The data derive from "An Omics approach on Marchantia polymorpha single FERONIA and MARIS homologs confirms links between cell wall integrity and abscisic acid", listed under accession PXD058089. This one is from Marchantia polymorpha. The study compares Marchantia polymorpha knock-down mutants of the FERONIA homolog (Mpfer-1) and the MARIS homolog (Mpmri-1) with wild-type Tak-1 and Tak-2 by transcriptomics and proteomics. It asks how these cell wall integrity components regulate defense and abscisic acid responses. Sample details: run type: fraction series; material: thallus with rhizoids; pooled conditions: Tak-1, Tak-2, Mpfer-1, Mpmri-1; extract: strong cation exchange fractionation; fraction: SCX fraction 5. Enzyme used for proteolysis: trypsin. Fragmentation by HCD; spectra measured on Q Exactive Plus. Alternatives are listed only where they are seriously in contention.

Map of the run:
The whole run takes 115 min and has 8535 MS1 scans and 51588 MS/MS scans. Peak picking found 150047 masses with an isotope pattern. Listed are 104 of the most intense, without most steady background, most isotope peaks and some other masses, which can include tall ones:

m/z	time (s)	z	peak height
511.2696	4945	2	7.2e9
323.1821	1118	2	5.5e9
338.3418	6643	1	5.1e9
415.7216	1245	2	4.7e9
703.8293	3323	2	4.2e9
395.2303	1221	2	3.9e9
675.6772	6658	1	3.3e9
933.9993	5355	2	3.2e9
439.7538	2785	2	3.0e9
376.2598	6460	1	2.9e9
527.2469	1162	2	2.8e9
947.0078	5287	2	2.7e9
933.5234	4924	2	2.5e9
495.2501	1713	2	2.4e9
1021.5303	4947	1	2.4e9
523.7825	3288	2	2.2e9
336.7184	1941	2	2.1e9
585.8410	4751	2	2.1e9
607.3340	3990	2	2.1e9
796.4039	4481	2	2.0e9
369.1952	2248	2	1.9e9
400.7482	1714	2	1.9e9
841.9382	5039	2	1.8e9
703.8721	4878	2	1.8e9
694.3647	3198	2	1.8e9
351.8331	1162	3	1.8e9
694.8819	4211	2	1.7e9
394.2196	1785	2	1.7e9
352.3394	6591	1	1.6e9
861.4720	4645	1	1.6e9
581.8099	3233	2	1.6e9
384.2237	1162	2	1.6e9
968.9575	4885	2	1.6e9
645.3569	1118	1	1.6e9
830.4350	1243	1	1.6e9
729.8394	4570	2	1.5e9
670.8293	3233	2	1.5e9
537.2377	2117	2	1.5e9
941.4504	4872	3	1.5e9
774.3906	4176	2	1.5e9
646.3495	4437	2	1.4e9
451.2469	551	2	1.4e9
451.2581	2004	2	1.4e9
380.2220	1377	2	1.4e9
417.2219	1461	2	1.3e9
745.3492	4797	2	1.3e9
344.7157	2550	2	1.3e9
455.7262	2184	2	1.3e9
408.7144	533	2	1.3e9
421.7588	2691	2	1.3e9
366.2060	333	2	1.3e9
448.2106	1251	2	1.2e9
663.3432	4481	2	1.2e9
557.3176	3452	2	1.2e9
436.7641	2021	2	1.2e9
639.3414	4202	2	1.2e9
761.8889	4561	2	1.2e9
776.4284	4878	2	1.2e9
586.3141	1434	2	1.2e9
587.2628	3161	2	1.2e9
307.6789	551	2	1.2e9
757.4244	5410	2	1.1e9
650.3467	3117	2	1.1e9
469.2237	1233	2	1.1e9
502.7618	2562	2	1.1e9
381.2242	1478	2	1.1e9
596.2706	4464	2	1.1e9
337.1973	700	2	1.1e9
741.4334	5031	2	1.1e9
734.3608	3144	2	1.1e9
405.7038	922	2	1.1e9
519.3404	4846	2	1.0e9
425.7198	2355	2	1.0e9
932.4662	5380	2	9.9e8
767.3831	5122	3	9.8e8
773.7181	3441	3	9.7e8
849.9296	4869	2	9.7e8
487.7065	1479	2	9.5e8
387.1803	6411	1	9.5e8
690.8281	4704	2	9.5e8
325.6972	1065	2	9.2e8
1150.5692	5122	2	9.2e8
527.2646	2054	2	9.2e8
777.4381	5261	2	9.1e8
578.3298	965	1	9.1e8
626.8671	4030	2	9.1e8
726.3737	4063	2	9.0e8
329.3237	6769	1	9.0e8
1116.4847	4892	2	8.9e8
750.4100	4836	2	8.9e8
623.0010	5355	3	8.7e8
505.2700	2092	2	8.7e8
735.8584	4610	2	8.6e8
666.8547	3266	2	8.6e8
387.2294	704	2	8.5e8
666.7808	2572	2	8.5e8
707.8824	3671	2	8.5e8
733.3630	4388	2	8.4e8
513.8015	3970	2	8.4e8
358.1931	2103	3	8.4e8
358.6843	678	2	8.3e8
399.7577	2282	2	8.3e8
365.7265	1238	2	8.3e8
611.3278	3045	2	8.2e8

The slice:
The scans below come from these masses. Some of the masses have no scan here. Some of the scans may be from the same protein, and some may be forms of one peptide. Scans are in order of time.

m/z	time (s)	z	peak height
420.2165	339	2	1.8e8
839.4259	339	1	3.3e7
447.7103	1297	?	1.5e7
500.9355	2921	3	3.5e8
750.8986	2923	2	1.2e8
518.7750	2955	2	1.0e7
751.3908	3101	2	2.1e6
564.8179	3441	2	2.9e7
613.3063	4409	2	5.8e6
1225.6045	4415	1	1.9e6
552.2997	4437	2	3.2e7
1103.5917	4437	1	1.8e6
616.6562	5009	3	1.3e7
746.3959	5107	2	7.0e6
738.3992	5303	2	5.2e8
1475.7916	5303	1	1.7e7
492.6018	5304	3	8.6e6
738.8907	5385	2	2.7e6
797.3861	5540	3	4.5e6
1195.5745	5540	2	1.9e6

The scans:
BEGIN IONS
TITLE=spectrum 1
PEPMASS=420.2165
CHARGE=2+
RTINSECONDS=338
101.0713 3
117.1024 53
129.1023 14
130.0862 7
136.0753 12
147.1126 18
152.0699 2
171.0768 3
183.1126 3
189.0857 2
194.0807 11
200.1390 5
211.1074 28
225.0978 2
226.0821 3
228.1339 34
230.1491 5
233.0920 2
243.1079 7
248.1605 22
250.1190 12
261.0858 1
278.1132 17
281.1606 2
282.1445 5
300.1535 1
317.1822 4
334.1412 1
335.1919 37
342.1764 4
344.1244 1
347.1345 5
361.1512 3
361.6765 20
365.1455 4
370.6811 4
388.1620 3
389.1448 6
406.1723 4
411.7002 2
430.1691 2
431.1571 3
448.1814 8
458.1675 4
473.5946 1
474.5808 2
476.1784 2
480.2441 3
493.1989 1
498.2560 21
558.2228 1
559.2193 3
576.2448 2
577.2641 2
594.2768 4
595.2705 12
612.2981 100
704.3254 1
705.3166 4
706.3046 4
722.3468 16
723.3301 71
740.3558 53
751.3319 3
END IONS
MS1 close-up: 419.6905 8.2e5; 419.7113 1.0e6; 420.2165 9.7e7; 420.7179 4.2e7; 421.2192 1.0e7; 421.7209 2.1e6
Labelled peaks:
  147.1126 y1 +K
  248.1605 y2 +T
  335.1919 y3 +S
  498.2560 y4 +Y
  612.2981 y5 +N
  740.3558 y6 +Q
  370.6811 y6++
  228.1339 b2 +VQ
  342.1764 b3 +N
  129.1023 y1-H2O
  130.0862 y1-NH3
  230.1491 y2-H2O
  317.1822 y3-H2O
  480.2441 y4-H2O
  595.2705 y5-NH3
  722.3468 y6-H2O
  723.3301 y6-NH3
  361.6765 y6-H2O++
  211.1074 b2-NH3
  200.1390 a2
  411.7002 prec-NH3++
  171.0768 int ST-H2O
  189.0857 int ST
  243.1079 int QN
  250.1190 int NY-CO
  278.1132 int NY
  347.1345 int NYS-H2O
  365.1455 int NYS
  406.1723 int QNY
  101.0713 immonium Q
  136.0753 immonium Y
Ranked matches: {"VQNYSTK": "99%"}
Source protein: Ricin B lectin domain-containing protein (AXG93_4079s1000, A0A176VUP4)

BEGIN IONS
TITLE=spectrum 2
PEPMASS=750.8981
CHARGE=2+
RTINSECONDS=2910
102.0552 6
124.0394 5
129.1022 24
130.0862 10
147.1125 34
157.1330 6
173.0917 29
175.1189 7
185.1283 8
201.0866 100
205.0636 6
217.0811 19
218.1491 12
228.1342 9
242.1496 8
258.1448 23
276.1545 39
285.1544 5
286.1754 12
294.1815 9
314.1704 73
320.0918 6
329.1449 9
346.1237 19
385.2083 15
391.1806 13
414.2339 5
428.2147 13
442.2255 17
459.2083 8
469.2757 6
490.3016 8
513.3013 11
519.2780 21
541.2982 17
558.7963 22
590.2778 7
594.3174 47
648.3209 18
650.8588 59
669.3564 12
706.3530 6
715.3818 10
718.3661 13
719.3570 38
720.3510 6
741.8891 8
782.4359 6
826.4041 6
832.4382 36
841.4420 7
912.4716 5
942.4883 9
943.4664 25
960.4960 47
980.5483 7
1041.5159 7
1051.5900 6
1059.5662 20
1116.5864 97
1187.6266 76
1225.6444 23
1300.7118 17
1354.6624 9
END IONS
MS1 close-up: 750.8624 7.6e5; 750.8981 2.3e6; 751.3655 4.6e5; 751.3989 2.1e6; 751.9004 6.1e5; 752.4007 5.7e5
Labelled peaks:
  147.1125 y1 +K
  276.1545 y2 +E
  391.1806 y3 +D
  519.2780 y4 +K
  648.3209 y5 +E
  719.3570 y6 +A
  832.4382 y7 +L
  960.4960 y8 +Q
  1059.5662 y9 +V
  1116.5864 y10 +G
  558.7963 y10++
  1187.6266 y11 +A
  594.3174 y11++
  1300.7118 y12 +I
  650.8588 y12++
  715.3818 y13++ +E
  201.0866 b2 +AE
  314.1704 b3 +I
  385.2083 b4 +A
  442.2255 b5 +G
  541.2982 b6 +V
  669.3564 b7 +Q
  782.4359 b8 +L
  1225.6444 b12
  129.1022 y1-H2O
  130.0862 y1-NH3
  258.1448 y2-H2O
  942.4883 y8-H2O
  943.4664 y8-NH3
  173.0917 a2
  286.1754 a3
  414.2339 a5
  513.3013 a6
  741.8891 prec-H2O++
  157.1330 int IA-CO
  185.1283 int IA
  228.1342 int VQ
  242.1496 int QL
  285.1544 int GVQ
  102.0552 immonium E
Ranked matches: {"AEIAGVQLAEKDEK": "99%"}
Source protein: Ricin B lectin domain-containing protein (AXG93_4079s1000, A0A176VUP4)

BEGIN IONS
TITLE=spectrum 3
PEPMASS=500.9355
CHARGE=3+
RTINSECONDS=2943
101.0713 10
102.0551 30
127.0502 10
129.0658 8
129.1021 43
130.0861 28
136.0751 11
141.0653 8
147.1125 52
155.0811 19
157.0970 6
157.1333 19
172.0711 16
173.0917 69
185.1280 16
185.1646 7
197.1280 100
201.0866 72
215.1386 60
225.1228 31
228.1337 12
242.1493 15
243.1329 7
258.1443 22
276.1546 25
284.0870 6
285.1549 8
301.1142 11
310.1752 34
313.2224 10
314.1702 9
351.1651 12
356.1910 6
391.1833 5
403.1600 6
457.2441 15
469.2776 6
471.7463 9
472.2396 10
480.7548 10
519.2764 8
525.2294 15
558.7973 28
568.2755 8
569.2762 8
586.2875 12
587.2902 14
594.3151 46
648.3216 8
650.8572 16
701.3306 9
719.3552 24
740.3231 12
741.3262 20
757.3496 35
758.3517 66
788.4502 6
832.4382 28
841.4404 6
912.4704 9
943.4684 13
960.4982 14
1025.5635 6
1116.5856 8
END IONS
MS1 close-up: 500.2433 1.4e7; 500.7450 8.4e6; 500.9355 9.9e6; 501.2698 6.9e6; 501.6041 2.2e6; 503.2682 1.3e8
Same neutral mass as scan 2, at another charge. Shared peaks include scan 2's y5, y6, y7, y8, y10, y10++, y11++ and y12++.
Labelled peaks:
  147.1125 y1 +K
  276.1546 y2 +E
  391.1833 y3 +D
  519.2764 y4 +K
  648.3216 y5 +E
  719.3552 y6 +A
  832.4382 y7 +L
  960.4982 y8 +Q
  480.7548 y8++
  1116.5856 y10 +GV
  558.7973 y10++
  594.3151 y11++ +A
  650.8572 y12++ +I
  201.0866 b2 +AE
  314.1702 b3 +I
  129.1021 y1-H2O
  130.0861 y1-NH3
  258.1443 y2-H2O
  943.4684 y8-NH3
  471.7463 y8-H2O++
  472.2396 y8-NH3++
  173.0917 a2
  228.1337 int AGV
  242.1493 int IAG
  285.1549 int GVQ
  356.1910 int AGVQ
  101.0713 immonium Q
  102.0551 immonium E
Ranked matches: {"AEIAGVQLAEKDEK": "99%"}
Source protein: Ricin B lectin domain-containing protein (AXG93_4079s1000, A0A176VUP4)

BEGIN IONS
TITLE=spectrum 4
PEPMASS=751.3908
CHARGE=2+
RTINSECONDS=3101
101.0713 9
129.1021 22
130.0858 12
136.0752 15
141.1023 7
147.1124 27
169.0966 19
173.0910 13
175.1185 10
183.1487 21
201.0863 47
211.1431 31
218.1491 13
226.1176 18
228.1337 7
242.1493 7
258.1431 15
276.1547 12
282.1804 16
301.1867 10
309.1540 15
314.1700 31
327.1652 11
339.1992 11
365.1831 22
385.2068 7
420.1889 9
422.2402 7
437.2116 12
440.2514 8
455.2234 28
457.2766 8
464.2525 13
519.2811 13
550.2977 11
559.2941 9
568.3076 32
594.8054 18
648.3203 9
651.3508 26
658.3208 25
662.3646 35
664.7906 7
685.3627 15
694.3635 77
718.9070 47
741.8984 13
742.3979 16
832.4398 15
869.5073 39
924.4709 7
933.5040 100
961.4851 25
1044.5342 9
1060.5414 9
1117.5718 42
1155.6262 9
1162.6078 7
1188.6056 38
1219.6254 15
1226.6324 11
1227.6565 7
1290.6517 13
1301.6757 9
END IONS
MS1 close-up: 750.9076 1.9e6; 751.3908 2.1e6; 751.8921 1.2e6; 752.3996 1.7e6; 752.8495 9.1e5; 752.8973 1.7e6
Relative to scan 3, the neutral mass is about 0.98 Da heavier. Shared peaks include that scan's b2, b3, y1, y2, y4, y5 and y7. Shifted by that mass, divided by the ion's charge: that scan's y8 to 961.4851, y10 to 1117.5718, y10++ to 559.2941, y11++ to 594.8054, y12++ to 651.3508.
Labelled peaks:
  147.1124 y1 +K
  276.1547 y2 +E
  519.2811 y4 +KD
  648.3203 y5 +E
  832.4398 y7 +LA
  961.4851 y8 +Q(+0.98)
  1060.5414 y9 +V
  1117.5718 y10 +G
  559.2941 y10++
  1188.6056 y11 +A
  594.8054 y11++
  1301.6757 y12 +I
  651.3508 y12++
  201.0863 b2 +AE
  314.1700 b3 +I
  385.2068 b4 +A
  1226.6324 b12
  129.1021 y1-H2O
  130.0858 y1-NH3
  258.1431 y2-H2O
  173.0910 a2
  228.1337 int AGV
  242.1493 int IAG
Ranked matches: {"AEIAGVQ(+0.98)LAEKDEK": "99%"}
Source protein: Ricin B lectin domain-containing protein (AXG93_4079s1000, A0A176VUP4)

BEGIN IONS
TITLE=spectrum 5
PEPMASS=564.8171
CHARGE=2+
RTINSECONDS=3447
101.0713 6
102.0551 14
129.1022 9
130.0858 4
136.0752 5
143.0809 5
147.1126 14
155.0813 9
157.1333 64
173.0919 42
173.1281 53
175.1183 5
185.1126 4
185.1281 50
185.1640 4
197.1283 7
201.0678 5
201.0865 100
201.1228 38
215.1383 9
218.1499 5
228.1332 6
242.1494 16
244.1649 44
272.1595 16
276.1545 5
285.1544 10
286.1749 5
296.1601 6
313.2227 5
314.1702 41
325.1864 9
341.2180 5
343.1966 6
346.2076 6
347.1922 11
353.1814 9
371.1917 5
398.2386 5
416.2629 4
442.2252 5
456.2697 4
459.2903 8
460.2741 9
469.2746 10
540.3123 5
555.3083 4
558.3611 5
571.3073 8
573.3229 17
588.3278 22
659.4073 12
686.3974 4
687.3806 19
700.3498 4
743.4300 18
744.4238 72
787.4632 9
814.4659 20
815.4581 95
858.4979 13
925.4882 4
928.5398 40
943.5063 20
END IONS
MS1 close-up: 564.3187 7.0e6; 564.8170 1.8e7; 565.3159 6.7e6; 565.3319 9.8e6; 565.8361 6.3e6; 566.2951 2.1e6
Relative to scan 2, the neutral mass is about 372.16 Da lighter. Shared peaks include that scan's b2, b3, b5, y1 and y2. Moved by the same mass: scan 2's y6 to 347.1922 (y3 here), y7 to 460.2741 (y4 here), y8 to 588.3278 (y5 here), y10 to 744.4238 (y7 here), y11 to 815.4581 (y8 here).
Labelled peaks:
  147.1126 y1 +K
  276.1545 y2 +E
  347.1922 y3 +A
  460.2741 y4 +L
  588.3278 y5 +Q
  744.4238 y7 +GV
  815.4581 y8 +A
  928.5398 y9 +I
  201.0865 b2 +AE
  314.1702 b3 +I
  442.2252 b5 +AG
  129.1022 y1-H2O
  130.0858 y1-NH3
  571.3073 y5-NH3
  296.1601 b3-H2O
  173.0919 a2
  286.1749 a3
  157.1333 int IA-CO
  185.1281 int IA
  228.1332 int VQ
  242.1494 int QL
  285.1544 int GVQ
  341.2180 int VQL
  371.1917 int EIAG
  398.2386 int GVQL
  101.0713 immonium Q
  102.0551 immonium E
Ranked matches: {"AEIAGVQLAEK": "99%"}
Source protein: Ricin B lectin domain-containing protein (AXG93_4079s1000, A0A176VUP4)
Further peaks fit a co-eluting peptide: SLAAQTVLGAAK [z=2] - b2 201.1228, y2 218.1499, b3 272.1595, b4 343.1966, y4 346.2076, y5 459.2903, y6 558.3611, y7 659.4073, y8 787.4632, y9 858.4979

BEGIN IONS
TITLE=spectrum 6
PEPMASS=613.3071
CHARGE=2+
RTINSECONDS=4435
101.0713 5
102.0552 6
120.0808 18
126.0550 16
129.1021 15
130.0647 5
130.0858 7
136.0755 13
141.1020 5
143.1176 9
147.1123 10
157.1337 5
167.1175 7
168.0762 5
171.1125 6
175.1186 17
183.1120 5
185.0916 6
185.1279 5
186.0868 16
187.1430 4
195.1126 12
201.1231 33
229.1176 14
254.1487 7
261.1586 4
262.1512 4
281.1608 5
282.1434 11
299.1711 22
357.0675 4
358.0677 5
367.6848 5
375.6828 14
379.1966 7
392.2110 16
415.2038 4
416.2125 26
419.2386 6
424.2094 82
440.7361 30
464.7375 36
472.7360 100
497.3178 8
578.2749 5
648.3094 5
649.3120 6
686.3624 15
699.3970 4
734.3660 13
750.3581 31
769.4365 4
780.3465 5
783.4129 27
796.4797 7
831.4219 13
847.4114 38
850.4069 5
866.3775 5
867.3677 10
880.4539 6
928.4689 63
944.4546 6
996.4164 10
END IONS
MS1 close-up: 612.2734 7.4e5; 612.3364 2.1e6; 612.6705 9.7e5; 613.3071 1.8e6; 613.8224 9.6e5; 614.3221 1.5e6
Labelled peaks:
  175.1186 y1 +R
  419.2386 y3 +PF
  750.3581 y6 +PSM(+15.99)
  375.6828 y6++
  847.4114 y7 +P
  424.2094 y7++
  944.4546 y8 +P
  472.7360 y8++
  282.1434 b3 +(-17.03)-QGI
  379.1966 b4 +P
  686.3624 y6-CH4SO
  783.4129 y7-CH4SO
  392.2110 y7-CH4SO++
  415.2038 y7-H2O++
  440.7361 y8-CH4SO++
  254.1487 a3
  101.0713 immonium Q
  120.0808 immonium F
Ranked matches: {"(-17.03)-QGIPPPSM(+15.99)PFR": "95%"}
Source protein: Ricin B lectin domain-containing protein (AXG93_4079s1000, A0A176VUP4)

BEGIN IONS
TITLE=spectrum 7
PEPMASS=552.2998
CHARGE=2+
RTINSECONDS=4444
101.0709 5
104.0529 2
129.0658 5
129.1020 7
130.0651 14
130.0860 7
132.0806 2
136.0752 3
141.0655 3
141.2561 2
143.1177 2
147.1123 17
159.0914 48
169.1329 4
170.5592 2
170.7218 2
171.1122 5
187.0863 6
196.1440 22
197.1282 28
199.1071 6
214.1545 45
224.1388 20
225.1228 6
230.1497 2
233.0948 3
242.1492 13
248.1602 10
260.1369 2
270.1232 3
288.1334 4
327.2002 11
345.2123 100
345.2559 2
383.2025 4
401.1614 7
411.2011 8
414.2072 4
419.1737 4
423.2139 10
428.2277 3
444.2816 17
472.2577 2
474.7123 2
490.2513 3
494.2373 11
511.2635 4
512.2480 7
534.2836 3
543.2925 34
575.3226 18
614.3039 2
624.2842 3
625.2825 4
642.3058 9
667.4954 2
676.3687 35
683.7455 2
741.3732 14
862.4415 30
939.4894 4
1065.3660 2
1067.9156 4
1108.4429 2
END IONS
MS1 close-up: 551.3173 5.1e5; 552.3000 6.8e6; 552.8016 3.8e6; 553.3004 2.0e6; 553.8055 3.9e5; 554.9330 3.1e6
Labelled peaks:
  147.1123 y1 +K
  248.1602 y2 +T
  345.2123 y3 +P
  444.2816 y4 +V
  575.3226 y5 +M
  676.3687 y6 +T
  862.4415 y7 +W
  242.1492 b2 +QL
  428.2277 b3 +W
  129.1020 y1-H2O
  130.0860 y1-NH3
  230.1497 y2-H2O
  327.2002 y3-H2O
  423.2139 y7-NH3++
  224.1388 b2-H2O
  225.1228 b2-NH3
  411.2011 b3-NH3
  511.2635 b4-H2O
  512.2480 b4-NH3
  642.3058 b5-H2O
  741.3732 b6-H2O
  101.0709 a1
  214.1545 a2
  543.2925 prec-H2O++
  169.1329 int VP-CO
  171.1122 int PT-CO
  197.1282 int VP
  199.1071 int PT
  233.0948 int TM
  260.1369 int WT-CO
  270.1232 int WT-H2O
  288.1334 int WT
  401.1614 int WTM-H2O
  419.1737 int WTM
  104.0529 immonium M
  159.0914 immonium W
Ranked matches: {"QLWTMVPTK": "99%"}
Source protein: Ricin B lectin domain-containing protein (AXG93_4079s1000, A0A176VUP4)

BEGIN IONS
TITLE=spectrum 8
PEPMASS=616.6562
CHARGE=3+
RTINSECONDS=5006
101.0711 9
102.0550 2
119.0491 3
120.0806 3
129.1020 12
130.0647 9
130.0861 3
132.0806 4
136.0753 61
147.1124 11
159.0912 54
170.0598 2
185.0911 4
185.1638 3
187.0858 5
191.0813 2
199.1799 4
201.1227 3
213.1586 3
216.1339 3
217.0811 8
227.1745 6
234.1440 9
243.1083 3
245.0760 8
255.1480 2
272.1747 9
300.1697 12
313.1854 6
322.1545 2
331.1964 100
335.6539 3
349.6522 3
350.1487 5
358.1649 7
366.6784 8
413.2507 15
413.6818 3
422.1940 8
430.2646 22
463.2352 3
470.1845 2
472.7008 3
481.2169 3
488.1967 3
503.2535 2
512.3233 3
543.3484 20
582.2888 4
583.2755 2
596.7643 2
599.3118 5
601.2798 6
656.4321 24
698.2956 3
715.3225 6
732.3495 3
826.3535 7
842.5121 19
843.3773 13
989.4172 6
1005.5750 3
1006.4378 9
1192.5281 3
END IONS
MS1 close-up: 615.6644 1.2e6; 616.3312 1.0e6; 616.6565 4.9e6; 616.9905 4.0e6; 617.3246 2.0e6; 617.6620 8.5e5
Labelled peaks:
  147.1124 y1 +K
  234.1440 y2 +S
  331.1964 y3 +P
  430.2646 y4 +V
  543.3484 y5 +I
  272.1747 y5++
  656.4321 y6 +I
  842.5121 y7 +W
  1005.5750 y8 +Y
  245.0760 b2 +DE
  488.1967 b4 +KD
  601.2798 b5 +L
  715.3225 b6 +N
  358.1649 b6++
  843.3773 b7 +Q
  422.1940 b7++
  1006.4378 b8 +Y
  1192.5281 b9 +W
  596.7643 b9++
  129.1020 y1-H2O
  130.0861 y1-NH3
  216.1339 y2-H2O
  313.1854 y3-H2O
  470.1845 b4-H2O
  583.2755 b5-H2O
  698.2956 b6-NH3
  349.6522 b6-NH3++
  826.3535 b7-NH3
  413.6818 b7-NH3++
  989.4172 b8-NH3
  217.0811 a2
  185.0911 int PS
  185.1638 int IV-CO
  199.1799 int II-CO
  213.1586 int IV
  227.1745 int II
  243.1083 int NQ
  300.1697 int WI
  322.1545 int YW-CO
  350.1487 int YW
  413.2507 int WII
  463.2352 int YWI
  512.3233 int WIIV
  101.0711 immonium Q
  102.0550 immonium E
  136.0753 immonium Y
  159.0912 immonium W
Ranked matches: {"DEKDLNQYWIIVPSK": "99%"}
Source protein: Ricin B lectin domain-containing protein (AXG93_4079s1000, A0A176VUP4)

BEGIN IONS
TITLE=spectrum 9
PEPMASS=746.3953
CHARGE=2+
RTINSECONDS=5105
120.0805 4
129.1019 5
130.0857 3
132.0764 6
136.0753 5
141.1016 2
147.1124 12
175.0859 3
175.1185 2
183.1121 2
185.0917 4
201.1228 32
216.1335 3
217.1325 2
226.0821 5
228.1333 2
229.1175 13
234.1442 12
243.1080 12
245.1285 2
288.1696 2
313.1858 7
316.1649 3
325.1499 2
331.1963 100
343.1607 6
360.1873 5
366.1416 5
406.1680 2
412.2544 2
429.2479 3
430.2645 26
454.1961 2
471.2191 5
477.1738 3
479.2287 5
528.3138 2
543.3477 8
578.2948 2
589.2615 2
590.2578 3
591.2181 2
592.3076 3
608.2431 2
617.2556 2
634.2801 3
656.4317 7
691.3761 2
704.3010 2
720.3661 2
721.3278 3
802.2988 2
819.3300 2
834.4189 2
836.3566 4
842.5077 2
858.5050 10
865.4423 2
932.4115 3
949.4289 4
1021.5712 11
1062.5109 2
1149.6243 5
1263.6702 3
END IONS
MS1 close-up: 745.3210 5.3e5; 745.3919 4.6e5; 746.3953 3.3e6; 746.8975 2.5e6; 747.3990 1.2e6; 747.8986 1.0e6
Against scan 8, this peptide measures about 356.17 Da lighter. The peaks in common include that scan's y1, y2, y3, y4, y5 and y6. Shifted by that mass: scan 8's b9 to 836.3566 (b6 here).
Labelled peaks:
  147.1124 y1 +K
  234.1442 y2 +S
  331.1963 y3 +P
  430.2645 y4 +V
  543.3477 y5 +I
  656.4317 y6 +I
  858.5050 y7 +W(+15.99)
  1021.5712 y8 +Y
  1149.6243 y9 +Q
  1263.6702 y10 +N
  229.1175 b2 +DL
  343.1607 b3 +N
  471.2191 b4 +Q
  634.2801 b5 +Y
  836.3566 b6 +W(+15.99)
  129.1019 y1-H2O
  130.0857 y1-NH3
  216.1335 y2-H2O
  313.1858 y3-H2O
  412.2544 y4-H2O
  325.1499 b3-H2O
  454.1961 b4-NH3
  617.2556 b5-NH3
  819.3300 b6-NH3
  932.4115 b7-NH3
  201.1228 a2
  185.0917 int PS
  228.1333 int LN
  243.1080 int NQ
  288.1696 int W(+15.99)I-CO
  316.1649 int W(+15.99)I
  366.1416 int YW(+15.99)
  406.1680 int NQY
  429.2479 int W(+15.99)II
  479.2287 int YW(+15.99)I
  528.3138 int W(+15.99)IIV
  592.3076 int YW(+15.99)II
  608.2431 int NQYW(+15.99)
  136.0753 immonium Y
Ranked matches: {"DLNQYW(+15.99)IIVPSK": "90%"}
Source protein: Ricin B lectin domain-containing protein (AXG93_4079s1000, A0A176VUP4)

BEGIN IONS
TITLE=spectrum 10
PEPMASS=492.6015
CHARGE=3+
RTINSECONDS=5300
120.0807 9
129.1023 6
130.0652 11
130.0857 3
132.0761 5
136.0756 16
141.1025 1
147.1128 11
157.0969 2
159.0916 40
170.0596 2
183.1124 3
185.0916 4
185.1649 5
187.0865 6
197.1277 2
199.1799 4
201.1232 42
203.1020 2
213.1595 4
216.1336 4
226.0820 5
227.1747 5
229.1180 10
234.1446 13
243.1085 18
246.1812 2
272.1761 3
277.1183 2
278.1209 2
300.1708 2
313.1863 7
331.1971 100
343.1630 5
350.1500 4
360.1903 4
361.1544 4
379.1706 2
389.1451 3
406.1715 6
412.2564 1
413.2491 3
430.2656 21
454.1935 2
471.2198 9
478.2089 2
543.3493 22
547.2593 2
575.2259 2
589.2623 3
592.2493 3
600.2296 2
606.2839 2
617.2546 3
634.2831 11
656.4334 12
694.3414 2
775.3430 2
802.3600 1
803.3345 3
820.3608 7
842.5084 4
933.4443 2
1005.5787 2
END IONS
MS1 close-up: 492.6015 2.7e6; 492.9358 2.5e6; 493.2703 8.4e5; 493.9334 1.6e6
Compared with scan 9, the neutral mass is about 15.99 Da lighter. The peaks in common include scan 9's b4, b5, y1, y2, y3, y4, y5 and y6. Shifted by that mass: that scan's b6 to 820.3608, y7 to 842.5084, y8 to 1005.5787.
Labelled peaks:
  147.1128 y1 +K
  234.1446 y2 +S
  331.1971 y3 +P
  430.2656 y4 +V
  543.3493 y5 +I
  272.1761 y5++
  656.4334 y6 +I
  842.5084 y7 +W
  1005.5787 y8 +Y
  229.1180 b2 +DL
  343.1630 b3 +N
  471.2198 b4 +Q
  634.2831 b5 +Y
  820.3608 b6 +W
  933.4443 b7 +I
  129.1023 y1-H2O
  130.0857 y1-NH3
  216.1336 y2-H2O
  313.1863 y3-H2O
  157.0969 y3-H2O++
  412.2564 y4-H2O
  413.2491 y7-NH3++
  454.1935 b4-NH3
  617.2546 b5-NH3
  803.3345 b6-NH3
  201.1232 a2
  606.2839 a5
  185.0916 int PS
  185.1649 int IV-CO
  197.1277 int VP
  199.1799 int II-CO
  213.1595 int IV
  227.1747 int II
  243.1085 int NQ
  300.1708 int WI
  350.1500 int YW
  406.1715 int NQY
  478.2089 int QYW
  592.2493 int NQYW
  136.0756 immonium Y
  159.0916 immonium W
Ranked matches: {"DLNQYWIIVPSK": "99%"}
Source protein: Ricin B lectin domain-containing protein (AXG93_4079s1000, A0A176VUP4)

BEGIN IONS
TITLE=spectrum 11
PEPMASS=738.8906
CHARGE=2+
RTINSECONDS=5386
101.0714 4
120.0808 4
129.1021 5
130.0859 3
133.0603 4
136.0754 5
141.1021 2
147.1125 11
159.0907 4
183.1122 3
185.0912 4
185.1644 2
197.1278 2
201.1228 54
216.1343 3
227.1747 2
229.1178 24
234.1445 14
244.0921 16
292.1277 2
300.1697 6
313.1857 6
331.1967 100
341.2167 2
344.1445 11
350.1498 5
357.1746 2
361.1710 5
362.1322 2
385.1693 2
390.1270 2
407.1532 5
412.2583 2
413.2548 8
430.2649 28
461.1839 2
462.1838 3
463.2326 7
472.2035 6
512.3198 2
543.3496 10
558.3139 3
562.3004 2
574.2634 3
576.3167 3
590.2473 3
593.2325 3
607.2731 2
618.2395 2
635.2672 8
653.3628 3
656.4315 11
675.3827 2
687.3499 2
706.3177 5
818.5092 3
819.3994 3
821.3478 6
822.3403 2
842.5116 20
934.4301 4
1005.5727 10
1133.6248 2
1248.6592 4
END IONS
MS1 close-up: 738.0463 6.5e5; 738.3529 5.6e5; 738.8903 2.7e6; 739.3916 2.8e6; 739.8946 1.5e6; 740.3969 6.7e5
Relative to scan 10, this peptide measures about 0.98 Da heavier. The peaks in common include scan 10's y1, y2, y3, y4, y5, y6, y7 and y8. Shifted by that mass: scan 10's b3 to 344.1445, b4 to 472.2035, b5 to 635.2672, b6 to 821.3478, b7 to 934.4301.
Labelled peaks:
  147.1125 y1 +K
  234.1445 y2 +S
  331.1967 y3 +P
  430.2649 y4 +V
  543.3496 y5 +I
  656.4315 y6 +I
  842.5116 y7 +W
  1005.5727 y8 +Y
  1133.6248 y9 +Q
  1248.6592 y10 +N(+0.98)
  229.1178 b2 +DL
  344.1445 b3 +N(+0.98)
  472.2035 b4 +Q
  635.2672 b5 +Y
  821.3478 b6 +W
  934.4301 b7 +I
  129.1021 y1-H2O
  130.0859 y1-NH3
  216.1343 y2-H2O
  313.1857 y3-H2O
  412.2583 y4-H2O
  558.3139 y9-H2O++
  618.2395 b5-NH3
  201.1228 a2
  607.2731 a5
  185.0912 int PS
  197.1278 int VP
  227.1747 int II
  244.0921 int N(+0.98)Q
  292.1277 int QY
  300.1697 int WI
  350.1498 int YW
  357.1746 int LN(+0.98)Q
  407.1532 int N(+0.98)QY
  413.2548 int WII
  463.2326 int YWI
  512.3198 int WIIV
  576.3167 int YWII
  593.2325 int N(+0.98)QYW
  101.0714 immonium Q
  136.0754 immonium Y
  159.0907 immonium W
Ranked matches: {"DLN(+0.98)QYWIIVPSK": "99%"}
Source protein: Ricin B lectin domain-containing protein (AXG93_4079s1000, A0A176VUP4)

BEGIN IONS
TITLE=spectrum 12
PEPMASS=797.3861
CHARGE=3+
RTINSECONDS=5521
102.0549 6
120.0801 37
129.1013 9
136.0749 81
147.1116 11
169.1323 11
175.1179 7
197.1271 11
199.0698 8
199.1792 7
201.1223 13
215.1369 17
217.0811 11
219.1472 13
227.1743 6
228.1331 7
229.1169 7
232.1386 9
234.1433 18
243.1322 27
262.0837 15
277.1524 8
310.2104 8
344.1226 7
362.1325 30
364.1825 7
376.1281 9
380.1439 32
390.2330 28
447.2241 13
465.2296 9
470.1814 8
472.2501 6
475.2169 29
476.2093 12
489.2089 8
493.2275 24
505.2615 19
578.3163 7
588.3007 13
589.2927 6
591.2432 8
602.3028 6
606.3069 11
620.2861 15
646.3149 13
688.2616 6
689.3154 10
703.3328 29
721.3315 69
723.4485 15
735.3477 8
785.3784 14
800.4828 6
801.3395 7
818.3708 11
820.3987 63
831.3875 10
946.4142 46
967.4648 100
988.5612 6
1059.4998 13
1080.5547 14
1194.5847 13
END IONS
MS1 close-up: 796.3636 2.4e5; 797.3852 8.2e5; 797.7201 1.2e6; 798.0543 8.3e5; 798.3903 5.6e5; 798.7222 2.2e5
Labelled peaks:
  147.1116 y1 +K
  234.1433 y2 +S
  390.2330 y4 +GV
  505.2615 y5 +D
  620.2861 y6 +D
  721.3315 y7 +T
  820.3987 y8 +V
  967.4648 y9 +F
  1080.5547 y10 +L
  1194.5847 y11 +N
  217.0811 b2 +ES
  380.1439 b3 +Y
  493.2275 b4 +L
  606.3069 b5 +I
  735.3477 b6 +E
  129.1013 y1-H2O
  703.3328 y7-H2O
  589.2927 y11-NH3++
  199.0698 b2-H2O
  362.1325 b3-H2O
  475.2169 b4-H2O
  588.3007 b5-H2O
  102.0549 a1
  465.2296 a4
  578.3163 a5
  199.1792 int LI-CO
  201.1223 int SL
  215.1369 int IE-CO
  227.1743 int LI
  228.1331 int LN
  243.1322 int IE
  262.0837 int NM(+15.99)
  277.1524 int YL
  364.1825 int SYL
  376.1281 int NM(+15.99)N
  489.2089 int LNM(+15.99)N
  120.0801 immonium F
  136.0749 immonium Y
Ranked matches: {"ESYLIESLNM(+15.99)NLFVTDDGVSK": "99%"}
Source protein: Ricin B lectin domain-containing protein (AXG93_4079s1000, A0A176VUP4)

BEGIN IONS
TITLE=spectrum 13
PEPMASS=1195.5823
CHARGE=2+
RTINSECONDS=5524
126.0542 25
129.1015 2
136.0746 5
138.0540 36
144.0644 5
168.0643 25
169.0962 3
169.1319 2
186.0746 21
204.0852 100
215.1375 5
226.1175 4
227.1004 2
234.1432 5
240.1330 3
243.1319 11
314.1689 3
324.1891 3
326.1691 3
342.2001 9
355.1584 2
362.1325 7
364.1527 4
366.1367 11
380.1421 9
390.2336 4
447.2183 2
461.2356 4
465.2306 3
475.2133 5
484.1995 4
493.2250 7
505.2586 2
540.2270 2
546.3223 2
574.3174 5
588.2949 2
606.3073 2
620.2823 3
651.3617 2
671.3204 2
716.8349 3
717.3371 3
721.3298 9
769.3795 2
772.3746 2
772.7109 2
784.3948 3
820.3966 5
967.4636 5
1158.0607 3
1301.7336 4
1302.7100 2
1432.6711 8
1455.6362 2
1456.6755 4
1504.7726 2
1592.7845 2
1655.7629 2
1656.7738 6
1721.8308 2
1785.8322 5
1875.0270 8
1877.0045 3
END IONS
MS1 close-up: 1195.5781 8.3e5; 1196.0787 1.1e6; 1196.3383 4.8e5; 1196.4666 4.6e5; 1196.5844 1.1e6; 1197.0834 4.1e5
Same neutral mass as scan 12, in a different charge state and at about the same time. Recurring here: scan 12's b5, y2, y4, y5, y6, y7, y8 and y9.
Labelled peaks:
  234.1432 y2 +SK
  390.2336 y4 +GV
  505.2586 y5 +D
  620.2823 y6 +D
  721.3298 y7 +T
  820.3966 y8 +V
  967.4636 y9 +F
  671.3204 y12++ +M(+15.99)NL
  380.1421 b3 +ESY
  493.2250 b4 +L
  606.3073 b5 +I
  129.1015 y1-H2O
  362.1325 b3-H2O
  475.2133 b4-H2O
  588.2949 b5-H2O
  717.3371 b6-H2O
  465.2306 a4
  136.0746 immonium Y
Ranked matches: {"ESYLIESLNM(+15.99)NLFVTDDGVSK": "90%"}
Source protein: Ricin B lectin domain-containing protein (AXG93_4079s1000, A0A176VUP4)

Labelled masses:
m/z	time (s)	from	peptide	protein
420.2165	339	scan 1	VQNYSTK	Ricin B lectin domain-containing protein (A0A176VUP4)
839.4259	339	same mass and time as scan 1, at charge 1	VQNYSTK	Ricin B lectin domain-containing protein (A0A176VUP4)
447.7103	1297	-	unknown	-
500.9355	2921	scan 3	AEIAGVQLAEKDEK	Ricin B lectin domain-containing protein (A0A176VUP4)
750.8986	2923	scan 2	AEIAGVQLAEKDEK	Ricin B lectin domain-containing protein (A0A176VUP4)
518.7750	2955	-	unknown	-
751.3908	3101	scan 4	AEIAGVQ(+0.98)LAEKDEK	Ricin B lectin domain-containing protein (A0A176VUP4)
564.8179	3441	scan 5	AEIAGVQLAEK	Ricin B lectin domain-containing protein (A0A176VUP4)
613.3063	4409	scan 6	(-17.03)-QGIPPPSM(+15.99)PFR	Ricin B lectin domain-containing protein (A0A176VUP4)
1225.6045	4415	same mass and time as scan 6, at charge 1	(-17.03)-QGIPPPSM(+15.99)PFR	Ricin B lectin domain-containing protein (A0A176VUP4)
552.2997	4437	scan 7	QLWTMVPTK	Ricin B lectin domain-containing protein (A0A176VUP4)
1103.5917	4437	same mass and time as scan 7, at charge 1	QLWTMVPTK	Ricin B lectin domain-containing protein (A0A176VUP4)
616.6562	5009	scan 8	DEKDLNQYWIIVPSK	Ricin B lectin domain-containing protein (A0A176VUP4)
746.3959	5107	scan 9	DLNQYW(+15.99)IIVPSK	Ricin B lectin domain-containing protein (A0A176VUP4)
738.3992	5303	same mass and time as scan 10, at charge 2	DLNQYWIIVPSK	Ricin B lectin domain-containing protein (A0A176VUP4)
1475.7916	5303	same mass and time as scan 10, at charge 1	DLNQYWIIVPSK	Ricin B lectin domain-containing protein (A0A176VUP4)
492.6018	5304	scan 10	DLNQYWIIVPSK	Ricin B lectin domain-containing protein (A0A176VUP4)
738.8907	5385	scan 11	DLN(+0.98)QYWIIVPSK	Ricin B lectin domain-containing protein (A0A176VUP4)
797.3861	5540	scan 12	ESYLIESLNM(+15.99)NLFVTDDGVSK	Ricin B lectin domain-containing protein (A0A176VUP4)
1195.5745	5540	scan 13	ESYLIESLNM(+15.99)NLFVTDDGVSK	Ricin B lectin domain-containing protein (A0A176VUP4)

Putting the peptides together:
- Scans 1, 2, 3, 4, 5, 6, 7, 8, 9, 10, 11, 12 and 13: 8 peptides of Ricin B lectin domain-containing protein (AXG93_4079s1000, A0A176VUP4). These scans cover residues 174-182, 191-197, 237-247 and 290-336 of its 393 residues.